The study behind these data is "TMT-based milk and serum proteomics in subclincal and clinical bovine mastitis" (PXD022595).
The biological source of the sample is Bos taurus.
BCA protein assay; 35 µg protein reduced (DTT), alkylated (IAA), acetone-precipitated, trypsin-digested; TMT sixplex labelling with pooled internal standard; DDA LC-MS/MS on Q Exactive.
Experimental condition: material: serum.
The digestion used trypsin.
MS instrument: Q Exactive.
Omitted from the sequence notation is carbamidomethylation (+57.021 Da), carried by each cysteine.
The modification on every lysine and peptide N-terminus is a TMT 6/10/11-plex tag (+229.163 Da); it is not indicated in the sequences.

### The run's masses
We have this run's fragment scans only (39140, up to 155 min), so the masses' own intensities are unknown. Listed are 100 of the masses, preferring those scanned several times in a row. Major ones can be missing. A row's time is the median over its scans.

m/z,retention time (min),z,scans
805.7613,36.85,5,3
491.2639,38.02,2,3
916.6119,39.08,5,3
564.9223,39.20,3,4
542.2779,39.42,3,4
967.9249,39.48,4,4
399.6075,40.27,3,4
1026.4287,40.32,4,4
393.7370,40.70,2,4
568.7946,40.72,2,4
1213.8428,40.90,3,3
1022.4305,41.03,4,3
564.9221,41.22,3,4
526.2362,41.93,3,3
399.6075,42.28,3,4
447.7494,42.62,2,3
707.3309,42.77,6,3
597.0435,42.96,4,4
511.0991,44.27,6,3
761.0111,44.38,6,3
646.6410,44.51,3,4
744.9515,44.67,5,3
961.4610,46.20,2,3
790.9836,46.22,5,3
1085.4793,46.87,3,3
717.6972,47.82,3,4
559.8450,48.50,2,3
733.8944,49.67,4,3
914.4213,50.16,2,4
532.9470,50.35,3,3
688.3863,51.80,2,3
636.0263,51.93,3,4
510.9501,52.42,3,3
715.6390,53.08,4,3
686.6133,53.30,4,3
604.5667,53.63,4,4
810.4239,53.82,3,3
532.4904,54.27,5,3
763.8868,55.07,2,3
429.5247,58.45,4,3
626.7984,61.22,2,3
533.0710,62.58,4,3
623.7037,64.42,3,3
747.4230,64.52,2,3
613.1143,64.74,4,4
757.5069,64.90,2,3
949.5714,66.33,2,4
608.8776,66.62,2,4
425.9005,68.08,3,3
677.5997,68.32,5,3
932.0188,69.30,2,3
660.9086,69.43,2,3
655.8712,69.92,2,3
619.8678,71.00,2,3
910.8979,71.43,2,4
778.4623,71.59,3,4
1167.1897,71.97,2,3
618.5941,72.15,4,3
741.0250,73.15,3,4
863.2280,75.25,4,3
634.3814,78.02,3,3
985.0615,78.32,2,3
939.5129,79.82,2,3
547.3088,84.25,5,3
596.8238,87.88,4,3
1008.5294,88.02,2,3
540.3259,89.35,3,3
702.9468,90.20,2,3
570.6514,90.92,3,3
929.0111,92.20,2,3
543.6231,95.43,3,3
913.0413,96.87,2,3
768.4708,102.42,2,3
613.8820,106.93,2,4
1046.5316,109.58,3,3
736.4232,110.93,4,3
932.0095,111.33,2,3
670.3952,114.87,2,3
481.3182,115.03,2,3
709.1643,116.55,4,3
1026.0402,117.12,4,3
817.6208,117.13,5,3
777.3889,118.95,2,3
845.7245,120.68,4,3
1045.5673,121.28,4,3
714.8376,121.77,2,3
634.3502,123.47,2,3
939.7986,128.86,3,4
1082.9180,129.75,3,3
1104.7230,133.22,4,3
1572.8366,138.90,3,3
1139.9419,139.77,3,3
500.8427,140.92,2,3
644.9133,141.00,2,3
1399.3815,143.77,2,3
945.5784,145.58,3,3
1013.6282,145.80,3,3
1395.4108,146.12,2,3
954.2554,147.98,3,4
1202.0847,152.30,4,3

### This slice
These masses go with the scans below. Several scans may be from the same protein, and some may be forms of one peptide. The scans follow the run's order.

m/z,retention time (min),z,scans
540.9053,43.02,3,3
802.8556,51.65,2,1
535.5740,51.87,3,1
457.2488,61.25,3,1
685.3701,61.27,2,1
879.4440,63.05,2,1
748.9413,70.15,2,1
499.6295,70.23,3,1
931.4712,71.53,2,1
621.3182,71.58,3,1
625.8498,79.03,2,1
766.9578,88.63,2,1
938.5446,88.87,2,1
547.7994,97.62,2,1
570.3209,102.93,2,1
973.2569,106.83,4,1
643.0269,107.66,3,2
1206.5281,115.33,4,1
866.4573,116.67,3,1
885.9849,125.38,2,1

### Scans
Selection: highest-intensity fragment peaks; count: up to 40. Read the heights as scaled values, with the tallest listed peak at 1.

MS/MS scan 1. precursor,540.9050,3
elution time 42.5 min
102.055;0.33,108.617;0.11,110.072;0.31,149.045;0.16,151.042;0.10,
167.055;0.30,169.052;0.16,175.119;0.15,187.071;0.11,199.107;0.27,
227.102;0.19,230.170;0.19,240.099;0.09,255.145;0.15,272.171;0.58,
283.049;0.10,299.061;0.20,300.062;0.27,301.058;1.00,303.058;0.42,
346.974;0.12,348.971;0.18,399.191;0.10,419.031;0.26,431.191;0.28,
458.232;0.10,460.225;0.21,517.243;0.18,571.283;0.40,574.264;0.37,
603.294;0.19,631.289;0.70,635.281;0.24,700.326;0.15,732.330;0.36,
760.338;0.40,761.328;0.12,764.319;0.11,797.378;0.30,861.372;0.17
Peak labels: b5 = 631.289; y2 = 272.171; b6 = 760.338; y5-CH4SO = 571.283; b4 = 574.264; a6 = 732.330; imm E = 102.055; y7-CH4SO = 797.378; y7 2+ = 431.191; y5 = 635.281; b2 = 460.225; whole tag = 230.170; a5 = 603.294; b3 = 517.243; y7 = 861.372; y1 = 175.119; y6-CH4SO = 700.326; y2-NH3 = 255.145; y6 = 764.319; y7-CH4SO 2+ = 399.191
Interpretation: DDGGGEPESM[Oxidation]EPR (confidence 0.99)

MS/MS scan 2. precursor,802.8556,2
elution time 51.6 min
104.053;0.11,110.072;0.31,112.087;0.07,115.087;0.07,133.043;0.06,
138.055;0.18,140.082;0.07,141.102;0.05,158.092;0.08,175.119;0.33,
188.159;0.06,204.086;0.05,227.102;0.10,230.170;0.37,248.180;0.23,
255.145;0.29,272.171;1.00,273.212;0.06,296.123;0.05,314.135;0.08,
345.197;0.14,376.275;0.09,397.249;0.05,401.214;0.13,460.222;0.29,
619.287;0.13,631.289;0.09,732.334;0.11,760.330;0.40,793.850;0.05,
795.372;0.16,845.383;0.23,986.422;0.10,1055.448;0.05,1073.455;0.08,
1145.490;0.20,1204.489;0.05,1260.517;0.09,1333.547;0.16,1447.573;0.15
Relative to scan 1, this peptide measures about 16.00 Da lighter. Recurring here: scan 1's b2, b5, b6, y1 and y2. Shifted by that mass: that scan's y5 to 619.287, y7 to 845.383.
Peak labels: y2 = 272.171; b6 = 760.330; whole tag = 230.170; y1 = 175.119; b2 = 460.222; y2-NH3 = 255.145; y7 = 845.383; y11 = 1145.490; b11 = 1333.547; b1 = 345.197; y3 = 401.214; y5 = 619.287; a6 = 732.334; imm M = 104.053; b8 = 986.422; internal EP = 227.102; b5 = 631.289; y12 = 1260.517; b9 = 1073.455; internal PES = 314.135; y1-NH3 = 158.092; imm R-NH3 = 112.087; b10 = 1204.489; internal PES-H2O = 296.123; precursor-H2O 2+ = 793.850; b9-H2O = 1055.448
Interpretation: DDGGGEPESMEPR (confidence 0.99)

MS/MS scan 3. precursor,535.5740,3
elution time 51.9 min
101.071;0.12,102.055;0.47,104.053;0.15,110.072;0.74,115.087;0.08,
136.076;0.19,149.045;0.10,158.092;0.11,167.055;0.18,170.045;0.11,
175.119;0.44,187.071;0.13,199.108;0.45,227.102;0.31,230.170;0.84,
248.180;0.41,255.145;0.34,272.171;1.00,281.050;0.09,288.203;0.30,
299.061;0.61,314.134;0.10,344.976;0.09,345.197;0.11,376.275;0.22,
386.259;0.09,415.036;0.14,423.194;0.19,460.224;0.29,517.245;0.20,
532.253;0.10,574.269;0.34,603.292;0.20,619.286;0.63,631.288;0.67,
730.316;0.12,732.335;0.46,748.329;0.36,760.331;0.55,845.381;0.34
The same neutral mass as scan 2, at another charge and at about the same time. The peaks in common include scan 2's b1, b2, b5, b6, y1, y2, y5 and y7.
Peak labels: y2 = 272.171; whole tag = 230.170; b5 = 631.288; y5 = 619.286; b6 = 760.331; imm E = 102.055; a6 = 732.335; internal EP-CO = 199.108; y1 = 175.119; y6 = 748.329; b4 = 574.269; y7 = 845.381; y2-NH3 = 255.145; internal EP = 227.102; b2 = 460.224; a5 = 603.292; b3 = 517.245; y7 2+ = 423.194; imm M = 104.053; internal GE = 187.071; y6-H2O = 730.316; y1-NH3 = 158.092; b1 = 345.197; y4 = 532.253; internal PES = 314.134
Interpretation: DDGGGEPESMEPR (confidence 0.99)

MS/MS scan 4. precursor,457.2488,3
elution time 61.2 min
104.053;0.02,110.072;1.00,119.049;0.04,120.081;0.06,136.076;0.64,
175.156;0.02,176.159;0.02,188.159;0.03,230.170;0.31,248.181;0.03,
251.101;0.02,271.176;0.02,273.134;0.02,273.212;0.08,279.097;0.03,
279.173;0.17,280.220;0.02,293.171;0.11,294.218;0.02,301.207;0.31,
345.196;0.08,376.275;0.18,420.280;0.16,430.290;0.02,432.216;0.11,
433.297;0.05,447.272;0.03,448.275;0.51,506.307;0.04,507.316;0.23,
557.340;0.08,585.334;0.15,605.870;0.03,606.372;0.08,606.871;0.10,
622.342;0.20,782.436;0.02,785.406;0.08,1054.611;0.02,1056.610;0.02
Peak labels: imm H = 110.072; imm Y = 136.076; b2 = 448.275; b1 = 301.207; whole tag = 230.170; y2 = 507.316; y3 = 622.342; y1 = 376.275; a2 = 420.280; b3 = 585.334; b5 2+ = 432.216; b3 2+ = 293.171; y4 = 785.406; a1 = 273.212; a3 = 557.340; imm F = 120.081; internal YD = 279.097; internal YD-CO = 251.101; imm M = 104.053
Interpretation: AFHYDMK (confidence 0.99)

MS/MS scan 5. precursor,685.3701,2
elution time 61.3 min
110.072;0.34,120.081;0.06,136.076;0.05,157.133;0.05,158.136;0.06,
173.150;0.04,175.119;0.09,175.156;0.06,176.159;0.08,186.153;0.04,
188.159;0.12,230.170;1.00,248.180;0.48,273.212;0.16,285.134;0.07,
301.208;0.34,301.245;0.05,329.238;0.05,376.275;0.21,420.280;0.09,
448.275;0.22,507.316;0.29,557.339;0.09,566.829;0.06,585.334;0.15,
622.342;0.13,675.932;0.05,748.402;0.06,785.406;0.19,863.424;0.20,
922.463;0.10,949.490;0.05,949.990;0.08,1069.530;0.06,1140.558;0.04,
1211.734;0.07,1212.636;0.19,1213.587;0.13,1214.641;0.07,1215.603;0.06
The same neutral mass as scan 4, at another charge and at about the same time. Shared peaks include scan 4's b1, b2, b3, y1, y2, y3 and y4.
Peak labels: whole tag = 230.170; imm H = 110.072; b1 = 301.208; y2 = 507.316; b2 = 448.275; y1 = 376.275; b5 = 863.424; y4 = 785.406; a1 = 273.212; b3 = 585.334; y3 = 622.342; y5 = 922.463; a3 = 557.339; a2 = 420.280; internal FH = 285.134; y6 = 1069.530; imm F = 120.081; b4 = 748.402; imm Y = 136.076
Interpretation: AFHYDMK (confidence 0.99)

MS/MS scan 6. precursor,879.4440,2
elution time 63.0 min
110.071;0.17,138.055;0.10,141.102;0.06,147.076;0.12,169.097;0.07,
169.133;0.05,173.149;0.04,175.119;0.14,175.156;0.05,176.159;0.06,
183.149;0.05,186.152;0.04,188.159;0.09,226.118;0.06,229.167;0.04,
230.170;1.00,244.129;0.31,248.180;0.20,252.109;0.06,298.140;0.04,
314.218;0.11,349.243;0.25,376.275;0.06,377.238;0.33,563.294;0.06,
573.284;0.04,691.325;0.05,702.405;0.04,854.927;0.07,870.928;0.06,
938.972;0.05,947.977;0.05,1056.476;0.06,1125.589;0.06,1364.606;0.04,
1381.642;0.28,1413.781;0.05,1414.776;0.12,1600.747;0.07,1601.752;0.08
Peak labels: whole tag = 230.170; b1 = 377.238; y11 = 1381.642; a1 = 349.243; imm H = 110.071; y1 = 175.119; precursor-NH3 2+ = 870.928; y8 = 1056.476; y11 2+ = 691.325; b4 = 702.405; y11-NH3 = 1364.606; y4 = 573.284
Interpretation: FPVEMTHNHNFR (confidence 0.90)

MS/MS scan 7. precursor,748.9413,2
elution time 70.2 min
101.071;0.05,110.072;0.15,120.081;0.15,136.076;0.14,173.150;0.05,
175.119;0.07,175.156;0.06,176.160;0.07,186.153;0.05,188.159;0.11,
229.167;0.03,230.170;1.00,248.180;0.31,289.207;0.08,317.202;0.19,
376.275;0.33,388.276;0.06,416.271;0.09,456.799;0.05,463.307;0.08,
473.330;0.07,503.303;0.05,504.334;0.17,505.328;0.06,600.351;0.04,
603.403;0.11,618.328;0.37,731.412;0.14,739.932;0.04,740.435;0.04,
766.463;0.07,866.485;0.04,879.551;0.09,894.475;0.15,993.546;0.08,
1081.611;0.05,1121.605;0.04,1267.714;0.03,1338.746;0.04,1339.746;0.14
Peak labels: whole tag = 230.170; b4 = 618.328; y1 = 376.275; b1 = 317.202; y2 = 504.334; b6 = 894.475; imm Y = 136.076; b5 = 731.412; y3 = 603.403; b2 = 416.271; y5 = 879.551; b7 = 993.546; a1 = 289.207; y4 = 766.463; a2 = 388.276; y7 = 1081.611; imm Q = 101.071; b3 = 503.303; precursor-H2O 2+ isotope = 740.435; b8 = 1121.605; a6 = 866.485; precursor-H2O 2+ = 739.932
Interpretation: SVSDLYVQK (confidence 0.99)

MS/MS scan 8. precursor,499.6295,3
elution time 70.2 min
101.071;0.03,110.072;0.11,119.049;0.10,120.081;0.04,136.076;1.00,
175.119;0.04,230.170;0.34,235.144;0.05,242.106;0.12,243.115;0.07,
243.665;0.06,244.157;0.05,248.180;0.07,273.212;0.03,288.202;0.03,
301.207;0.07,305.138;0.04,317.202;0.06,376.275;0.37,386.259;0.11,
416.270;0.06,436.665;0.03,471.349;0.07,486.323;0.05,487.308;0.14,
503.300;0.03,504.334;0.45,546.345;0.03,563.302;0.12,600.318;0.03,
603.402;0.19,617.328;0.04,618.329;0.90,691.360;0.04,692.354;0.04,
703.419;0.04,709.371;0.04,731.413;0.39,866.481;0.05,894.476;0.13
The same neutral mass as scan 7, at another charge and at about the same time. Shared peaks include scan 7's b2, b3, b4, b5, b6, y1, y2 and y3.
Peak labels: imm Y = 136.076; b4 = 618.329; y2 = 504.334; b5 = 731.413; y1 = 376.275; whole tag = 230.170; y3 = 603.402; y2-NH3 = 487.308; b6 = 894.476; b2 = 416.270; b1 = 317.202; y2-NH3 2+ = 244.157; y2-H2O = 486.323; a6 = 866.481; a5 = 703.419; b3 = 503.300; b4-H2O = 600.318; imm Q = 101.071
Interpretation: SVSDLYVQK (confidence 0.99)

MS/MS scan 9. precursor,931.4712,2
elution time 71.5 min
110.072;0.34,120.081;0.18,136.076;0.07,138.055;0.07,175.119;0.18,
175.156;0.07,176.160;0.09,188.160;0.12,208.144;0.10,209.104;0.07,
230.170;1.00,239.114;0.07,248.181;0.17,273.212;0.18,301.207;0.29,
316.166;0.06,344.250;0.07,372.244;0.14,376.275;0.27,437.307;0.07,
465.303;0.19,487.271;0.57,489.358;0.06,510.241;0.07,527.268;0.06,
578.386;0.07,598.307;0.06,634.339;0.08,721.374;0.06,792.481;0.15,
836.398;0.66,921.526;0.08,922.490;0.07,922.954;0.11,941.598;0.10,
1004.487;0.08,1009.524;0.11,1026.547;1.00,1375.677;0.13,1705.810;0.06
Peak labels: y9 = 1026.547; whole tag = 230.170; b6 = 836.398; b3 = 487.271; imm H = 110.072; b1 = 301.207; a1 = 273.212; imm F = 120.081; y1 = 175.119; b2 = 372.244; y12 = 1375.677; y9-NH3 = 1009.524; precursor-NH3 2+ = 922.954; b8 = 1004.487; b4 = 634.339; internal HT = 239.114; internal AH = 209.104; a2 = 344.250; y4-NH3 = 510.241; y4 = 527.268; y5 = 598.307; internal PAF = 316.166; b5 = 721.374
Interpretation: AADFSDPAFLAHTNR (confidence 0.99)

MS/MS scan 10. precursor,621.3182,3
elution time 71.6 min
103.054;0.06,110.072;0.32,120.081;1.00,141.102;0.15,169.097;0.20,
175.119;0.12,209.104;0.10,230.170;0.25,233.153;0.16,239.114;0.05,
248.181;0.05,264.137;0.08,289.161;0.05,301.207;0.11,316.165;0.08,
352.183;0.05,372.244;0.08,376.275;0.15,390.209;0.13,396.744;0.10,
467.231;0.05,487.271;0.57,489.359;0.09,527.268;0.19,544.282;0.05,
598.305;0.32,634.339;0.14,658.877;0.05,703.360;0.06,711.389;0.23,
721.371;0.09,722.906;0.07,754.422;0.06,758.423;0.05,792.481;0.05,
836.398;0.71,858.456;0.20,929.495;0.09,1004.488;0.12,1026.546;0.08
Same neutral mass as scan 9, in a different charge state and at about the same time. Recurring here: scan 9's b4, b5, b6, b8, y1, y4, y5 and y9.
Peak labels: imm F = 120.081; b6 = 836.398; b3 = 487.271; imm H = 110.072; y5 = 598.305; whole tag = 230.170; y6 = 711.389; internal PA = 169.097; y7 = 858.456; y4 = 527.268; internal PA-CO = 141.102; b4 = 634.339; y3 = 390.209; b8 = 1004.488; y1 = 175.119; b1 = 301.207; internal AH = 209.104; y8 = 929.495; b5 = 721.371; b2 = 372.244; internal PAF = 316.165; y9 = 1026.546; y4 2+ = 264.137; b5-H2O = 703.360; internal HT = 239.114; y2 = 289.161
Interpretation: AADFSDPAFLAHTNR (confidence 0.99)

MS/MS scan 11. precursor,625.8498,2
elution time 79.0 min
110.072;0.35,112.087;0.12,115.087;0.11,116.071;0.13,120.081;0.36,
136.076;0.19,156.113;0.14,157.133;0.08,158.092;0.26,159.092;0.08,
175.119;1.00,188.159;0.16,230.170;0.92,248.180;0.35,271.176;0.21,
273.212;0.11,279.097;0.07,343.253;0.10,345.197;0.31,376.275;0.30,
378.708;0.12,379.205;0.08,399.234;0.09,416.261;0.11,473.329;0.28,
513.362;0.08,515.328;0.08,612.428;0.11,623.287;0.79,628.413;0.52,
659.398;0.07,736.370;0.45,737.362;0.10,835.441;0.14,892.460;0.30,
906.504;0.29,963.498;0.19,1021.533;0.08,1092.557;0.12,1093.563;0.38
Peak labels: y1 = 175.119; whole tag = 230.170; b3 = 623.287; y6 = 628.413; b4 = 736.370; b1 = 345.197; b6 = 892.460; y8 = 906.504; y1-NH3 = 158.092; y2-NH3 = 271.176; b7 = 963.498; imm Y = 136.076; b5 = 835.441; imm R-NH3 = 112.087; y4 = 416.261; y4-NH3 = 399.234; y5 = 515.328; internal YD = 279.097
Interpretation: DYDLVGALR (confidence 0.99)

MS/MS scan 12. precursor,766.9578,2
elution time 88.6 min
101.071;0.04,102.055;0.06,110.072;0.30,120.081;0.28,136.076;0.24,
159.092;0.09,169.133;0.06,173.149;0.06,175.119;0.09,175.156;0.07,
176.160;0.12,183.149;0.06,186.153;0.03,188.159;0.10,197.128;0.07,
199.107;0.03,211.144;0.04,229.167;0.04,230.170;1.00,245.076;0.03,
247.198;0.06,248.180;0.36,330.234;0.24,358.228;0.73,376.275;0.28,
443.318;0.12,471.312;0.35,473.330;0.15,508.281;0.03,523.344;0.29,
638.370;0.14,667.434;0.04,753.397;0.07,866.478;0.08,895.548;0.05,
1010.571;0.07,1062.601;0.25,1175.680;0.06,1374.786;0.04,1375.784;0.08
Peak labels: whole tag = 230.170; b1 = 358.228; b2 = 471.312; y2 = 523.344; y1 = 376.275; imm F = 120.081; y7 = 1062.601; a1 = 330.234; y3 = 638.370; a2 = 443.318; y5 = 866.478; b7 = 1010.571; internal PV = 197.128; y4 = 753.397; internal PV-CO = 169.133; y8 = 1175.680; internal LP-CO = 183.149; b6 = 895.548; b4 = 667.434; internal LP = 211.144; imm Q = 101.071
Interpretation: QLPVLDDFK (confidence 0.99)

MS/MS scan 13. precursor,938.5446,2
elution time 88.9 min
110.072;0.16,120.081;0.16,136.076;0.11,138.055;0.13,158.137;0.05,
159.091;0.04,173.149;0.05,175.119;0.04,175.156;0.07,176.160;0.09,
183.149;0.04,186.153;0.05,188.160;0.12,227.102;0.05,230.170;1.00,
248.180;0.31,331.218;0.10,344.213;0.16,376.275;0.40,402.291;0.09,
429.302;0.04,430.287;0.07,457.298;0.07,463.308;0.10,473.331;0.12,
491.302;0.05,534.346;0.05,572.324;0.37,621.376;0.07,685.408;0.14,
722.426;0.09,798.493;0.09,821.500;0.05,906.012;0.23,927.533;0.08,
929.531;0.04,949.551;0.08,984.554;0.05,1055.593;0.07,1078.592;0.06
Peak labels: whole tag = 230.170; y1 = 376.275; b3 = 572.324; b1 = 344.213; b4 = 685.408; y2 = 463.308; y5 = 722.426; b5 = 798.493; y8 = 949.551; b6 = 927.533; b2 = 457.298; b8 = 1055.593; y4 = 621.376; y9 = 1078.592; y3 = 534.346; b7 = 984.554; y6 = 821.500; a2 = 429.302; precursor-H2O 2+ = 929.531
Interpretation: NLDLLEGAVTSASK (confidence 0.99)

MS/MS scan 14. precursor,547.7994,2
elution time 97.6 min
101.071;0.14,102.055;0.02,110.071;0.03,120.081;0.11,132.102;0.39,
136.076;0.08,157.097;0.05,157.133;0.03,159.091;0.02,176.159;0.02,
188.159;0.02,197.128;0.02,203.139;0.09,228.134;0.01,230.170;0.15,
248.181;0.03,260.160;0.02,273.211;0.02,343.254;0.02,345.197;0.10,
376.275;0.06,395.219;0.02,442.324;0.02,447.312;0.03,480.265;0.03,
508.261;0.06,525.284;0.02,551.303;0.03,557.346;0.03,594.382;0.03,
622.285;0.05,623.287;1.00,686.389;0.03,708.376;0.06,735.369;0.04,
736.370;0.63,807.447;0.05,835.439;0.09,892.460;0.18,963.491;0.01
Relative to scan 11, the neutral mass is about 156.10 Da lighter. Recurring here: scan 11's b1, b3, b4, b5, b6 and b7. Shifted by that mass: scan 11's y4 to 260.160 (y3 here).
Peak labels: b3 = 623.287; b4 = 736.370; y1 = 132.102; b6 = 892.460; whole tag = 230.170; b1 = 345.197; y2 = 203.139; b5 = 835.439; imm Y = 136.076; b2 = 508.261; a4 = 708.376; internal VG = 157.097; a5 = 807.447; a2 = 480.265; y3 = 260.160; internal VGA = 228.134; b7 = 963.491
Interpretation: DYDLVGAL (confidence 0.99)

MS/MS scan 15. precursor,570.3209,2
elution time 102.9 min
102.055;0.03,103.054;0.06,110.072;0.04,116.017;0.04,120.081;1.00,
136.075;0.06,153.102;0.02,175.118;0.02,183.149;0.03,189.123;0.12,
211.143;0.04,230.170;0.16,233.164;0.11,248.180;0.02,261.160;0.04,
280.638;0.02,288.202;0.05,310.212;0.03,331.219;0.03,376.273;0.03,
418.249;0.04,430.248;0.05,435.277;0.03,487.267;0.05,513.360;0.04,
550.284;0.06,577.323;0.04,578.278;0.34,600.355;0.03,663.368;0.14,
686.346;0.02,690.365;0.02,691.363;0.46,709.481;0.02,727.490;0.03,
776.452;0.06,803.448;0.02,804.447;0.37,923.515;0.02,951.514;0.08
Peak labels: imm F = 120.081; b4 = 691.363; b5 = 804.447; b3 = 578.278; whole tag = 230.170; a4 = 663.368; y2 = 189.123; internal LF-CO = 233.164; b6 = 951.514; a5 = 776.452; a3 = 550.284; internal LF = 261.160; b2 = 418.249; b1 = 331.219; a6 = 923.515
Interpretation: TSCLLFLG (confidence 0.98)

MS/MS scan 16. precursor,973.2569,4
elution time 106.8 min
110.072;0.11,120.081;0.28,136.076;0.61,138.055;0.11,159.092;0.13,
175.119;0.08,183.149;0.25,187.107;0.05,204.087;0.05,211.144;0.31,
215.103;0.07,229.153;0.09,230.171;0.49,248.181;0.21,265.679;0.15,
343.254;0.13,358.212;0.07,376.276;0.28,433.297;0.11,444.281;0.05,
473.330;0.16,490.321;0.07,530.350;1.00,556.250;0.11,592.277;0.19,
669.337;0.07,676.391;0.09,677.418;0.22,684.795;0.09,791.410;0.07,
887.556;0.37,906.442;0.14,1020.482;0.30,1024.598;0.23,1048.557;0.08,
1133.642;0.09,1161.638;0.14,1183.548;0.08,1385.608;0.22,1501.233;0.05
Peak labels: y3 = 530.350; imm Y = 136.076; whole tag = 230.171; y6 = 887.556; internal LP = 211.144; b7 = 1020.482; imm F = 120.081; y1 = 376.276; internal LP-CO = 183.149; y19 2+ = 1024.598; b10 = 1385.608; y4 = 677.418; y3 2+ = 265.679; b6 = 906.442; b1 = 343.254; y2 = 433.297; b4 = 676.391; b8 = 1183.548; b5 = 791.410; b2 = 490.321; internal DV = 215.103; internal PLF = 358.212; y6 2+ = 444.281; internal SV = 187.107; b28 2+ = 1501.233
Interpretation: IFGEDDNYSDVVDAAPPTRPGAGAGSVLPLFPGK as its M+2 isotope (confidence 0.90)

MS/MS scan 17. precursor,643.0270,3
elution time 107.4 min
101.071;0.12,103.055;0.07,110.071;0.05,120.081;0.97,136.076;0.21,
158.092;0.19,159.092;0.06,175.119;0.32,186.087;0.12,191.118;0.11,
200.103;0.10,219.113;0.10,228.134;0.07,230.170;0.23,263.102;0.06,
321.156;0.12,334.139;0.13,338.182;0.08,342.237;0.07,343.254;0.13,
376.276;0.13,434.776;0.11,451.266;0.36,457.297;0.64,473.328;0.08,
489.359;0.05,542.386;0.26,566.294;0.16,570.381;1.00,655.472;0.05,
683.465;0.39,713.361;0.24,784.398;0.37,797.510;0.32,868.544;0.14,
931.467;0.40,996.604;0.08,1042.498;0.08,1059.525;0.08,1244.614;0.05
Peak labels: b3 = 570.381; imm F = 120.081; b2 = 457.297; y7 = 931.467; b4 = 683.465; y6 = 784.398; y3 = 451.266; b5 = 797.510; y1 = 175.119; a3 = 542.386; y5 = 713.361; whole tag = 230.170; imm Y = 136.076; y1-NH3 = 158.092; y4 = 566.294; b6 = 868.544; internal AFD = 334.139; b1 = 343.254; imm Q = 101.071; y2-NH3 = 321.156; internal NA = 186.087; internal FA-CO = 191.118; internal FA = 219.113; internal AQ = 200.103; y8 = 1059.525; b7 = 996.604; y8-NH3 = 1042.498; y2 = 338.182; internal NL = 228.134; internal FD = 263.102; y10 = 1244.614; a4 = 655.472
Interpretation: LNLLNAQFAFDLYR (confidence 0.99)

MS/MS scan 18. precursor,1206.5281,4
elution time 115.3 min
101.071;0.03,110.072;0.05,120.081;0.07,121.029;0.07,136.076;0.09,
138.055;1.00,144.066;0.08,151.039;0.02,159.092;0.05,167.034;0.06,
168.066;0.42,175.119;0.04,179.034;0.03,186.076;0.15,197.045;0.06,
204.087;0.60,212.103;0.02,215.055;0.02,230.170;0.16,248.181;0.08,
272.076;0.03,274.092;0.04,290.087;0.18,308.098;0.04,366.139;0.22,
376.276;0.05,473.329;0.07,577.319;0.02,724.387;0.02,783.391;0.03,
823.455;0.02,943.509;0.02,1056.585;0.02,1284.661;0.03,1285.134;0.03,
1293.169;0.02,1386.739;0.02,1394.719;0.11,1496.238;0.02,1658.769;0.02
Peak labels: HexNAc fragment = 138.055; HexNAc = 204.087; HexNAc-2H2O = 168.066; HexHexNAc = 366.139; NeuGc-H2O = 290.087; whole tag = 230.170; HexNAc-H2O = 186.076; Y1 2+ = 1394.719; imm Y = 136.076; HexNAc fragment = 144.066; imm F = 120.081; imm H = 110.072; y1 = 175.119; NeuGc = 308.098; Y0 2+ = 1293.169; y8 = 943.509; b3 = 577.319; b4 = 724.387; b5 = 823.455; y9 = 1056.585
Interpretation: FAEFVN[Glycan:HexNAc4Hex5NeuGc2]ASAAYELGTVHNLFR as its M+1 isotope (confidence 0.90)

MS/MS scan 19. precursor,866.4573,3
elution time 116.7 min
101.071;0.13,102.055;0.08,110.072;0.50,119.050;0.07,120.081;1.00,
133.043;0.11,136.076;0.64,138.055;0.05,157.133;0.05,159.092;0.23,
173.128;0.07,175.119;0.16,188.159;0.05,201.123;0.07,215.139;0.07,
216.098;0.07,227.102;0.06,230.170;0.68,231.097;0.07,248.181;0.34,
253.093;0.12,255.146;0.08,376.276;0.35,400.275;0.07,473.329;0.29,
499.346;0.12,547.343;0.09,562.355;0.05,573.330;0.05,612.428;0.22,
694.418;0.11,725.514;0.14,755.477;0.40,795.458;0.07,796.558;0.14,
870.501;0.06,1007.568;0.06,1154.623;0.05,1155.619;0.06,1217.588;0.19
Peak labels: imm F = 120.081; whole tag = 230.170; imm H = 110.072; y7 = 755.477; b8 = 1217.588; y1 = 175.119; imm C(cam) = 133.043; b4 = 694.418; b3 = 547.343; b5 = 795.458; y8 = 870.501; y9 = 1007.568; y10 isotope = 1155.619; y10 = 1154.623
Interpretation: FGIFTCFDILFHDPAVTLVR (confidence 0.90)

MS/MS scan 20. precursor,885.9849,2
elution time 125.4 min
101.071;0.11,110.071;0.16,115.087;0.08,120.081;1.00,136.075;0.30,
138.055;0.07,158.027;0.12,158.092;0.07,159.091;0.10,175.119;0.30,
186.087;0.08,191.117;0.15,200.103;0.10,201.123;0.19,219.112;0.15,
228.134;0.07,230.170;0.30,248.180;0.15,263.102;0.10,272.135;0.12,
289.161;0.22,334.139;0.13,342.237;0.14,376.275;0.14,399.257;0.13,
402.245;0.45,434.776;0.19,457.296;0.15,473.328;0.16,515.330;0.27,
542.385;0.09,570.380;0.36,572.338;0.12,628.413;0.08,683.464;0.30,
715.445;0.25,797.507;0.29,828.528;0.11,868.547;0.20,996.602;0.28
Against scan 17, this peptide measures about 156.10 Da lighter. The peaks in common include that scan's b2, b3, b4, b5, b6 and b7.
Peak labels: imm F = 120.081; b3 = 570.380; imm Y = 136.075; b4 = 683.464; whole tag = 230.170; b5 = 797.507; b7 = 996.602; b6 = 868.547; b2 = 457.296; internal AFD = 334.139; imm Q = 101.071; a3 = 542.385
Interpretation: LNLLNAQFAFDLY (confidence 0.99)

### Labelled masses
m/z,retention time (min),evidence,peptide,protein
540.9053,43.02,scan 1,DDGGGEPESM[Oxidation]EPR,SERPIND1
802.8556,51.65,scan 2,DDGGGEPESMEPR,SERPIND1
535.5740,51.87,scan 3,DDGGGEPESMEPR,SERPIND1
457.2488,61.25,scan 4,AFHYDMK,VNN1
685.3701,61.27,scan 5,AFHYDMK,VNN1
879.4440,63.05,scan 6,FPVEMTHNHNFR,SERPIND1
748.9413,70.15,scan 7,SVSDLYVQK,SERPIND1
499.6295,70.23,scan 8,SVSDLYVQK,SERPIND1
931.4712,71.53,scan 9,AADFSDPAFLAHTNR,SERPIND1
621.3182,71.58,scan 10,AADFSDPAFLAHTNR,SERPIND1
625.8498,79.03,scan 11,DYDLVGALR,SERPIND1
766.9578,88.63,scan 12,QLPVLDDFK,SERPIND1
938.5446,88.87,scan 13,NLDLLEGAVTSASK,VNN1
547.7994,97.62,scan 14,DYDLVGAL,SERPIND1
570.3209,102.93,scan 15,TSCLLFLG,SERPIND1
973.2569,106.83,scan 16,IFGEDDNYSDVVDAAPPTRPGAGAGSVLPLFPGK as its M+2 isotope,SERPIND1
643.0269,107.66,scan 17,LNLLNAQFAFDLYR,SERPIND1
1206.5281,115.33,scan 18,FAEFVN[Glycan:HexNAc4Hex5NeuGc2]ASAAYELGTVHNLFR as its M+1 isotope,SERPIND1
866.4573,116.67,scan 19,FGIFTCFDILFHDPAVTLVR,VNN1
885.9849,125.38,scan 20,LNLLNAQFAFDLY,SERPIND1

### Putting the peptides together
- Scans 1, 2, 3, 6, 7, 8, 9, 10, 11, 12, 14, 15, 16, 17, 18 and 20: 12 peptides of Serpin family D member 1 (SERPIND1, F6R4P6). These scans cover residues 98-110, 154-187, 193-206, 250-270, 287-304, 317-331, 370-381, 469-477 and 551-558 of its 566 residues.
- Scans 4, 5, 13 and 19: 3 peptides of Pantetheinase (VNN1, Q58CQ9). These scans cover residues 57-70, 207-226 and 288-294 of its 510 residues.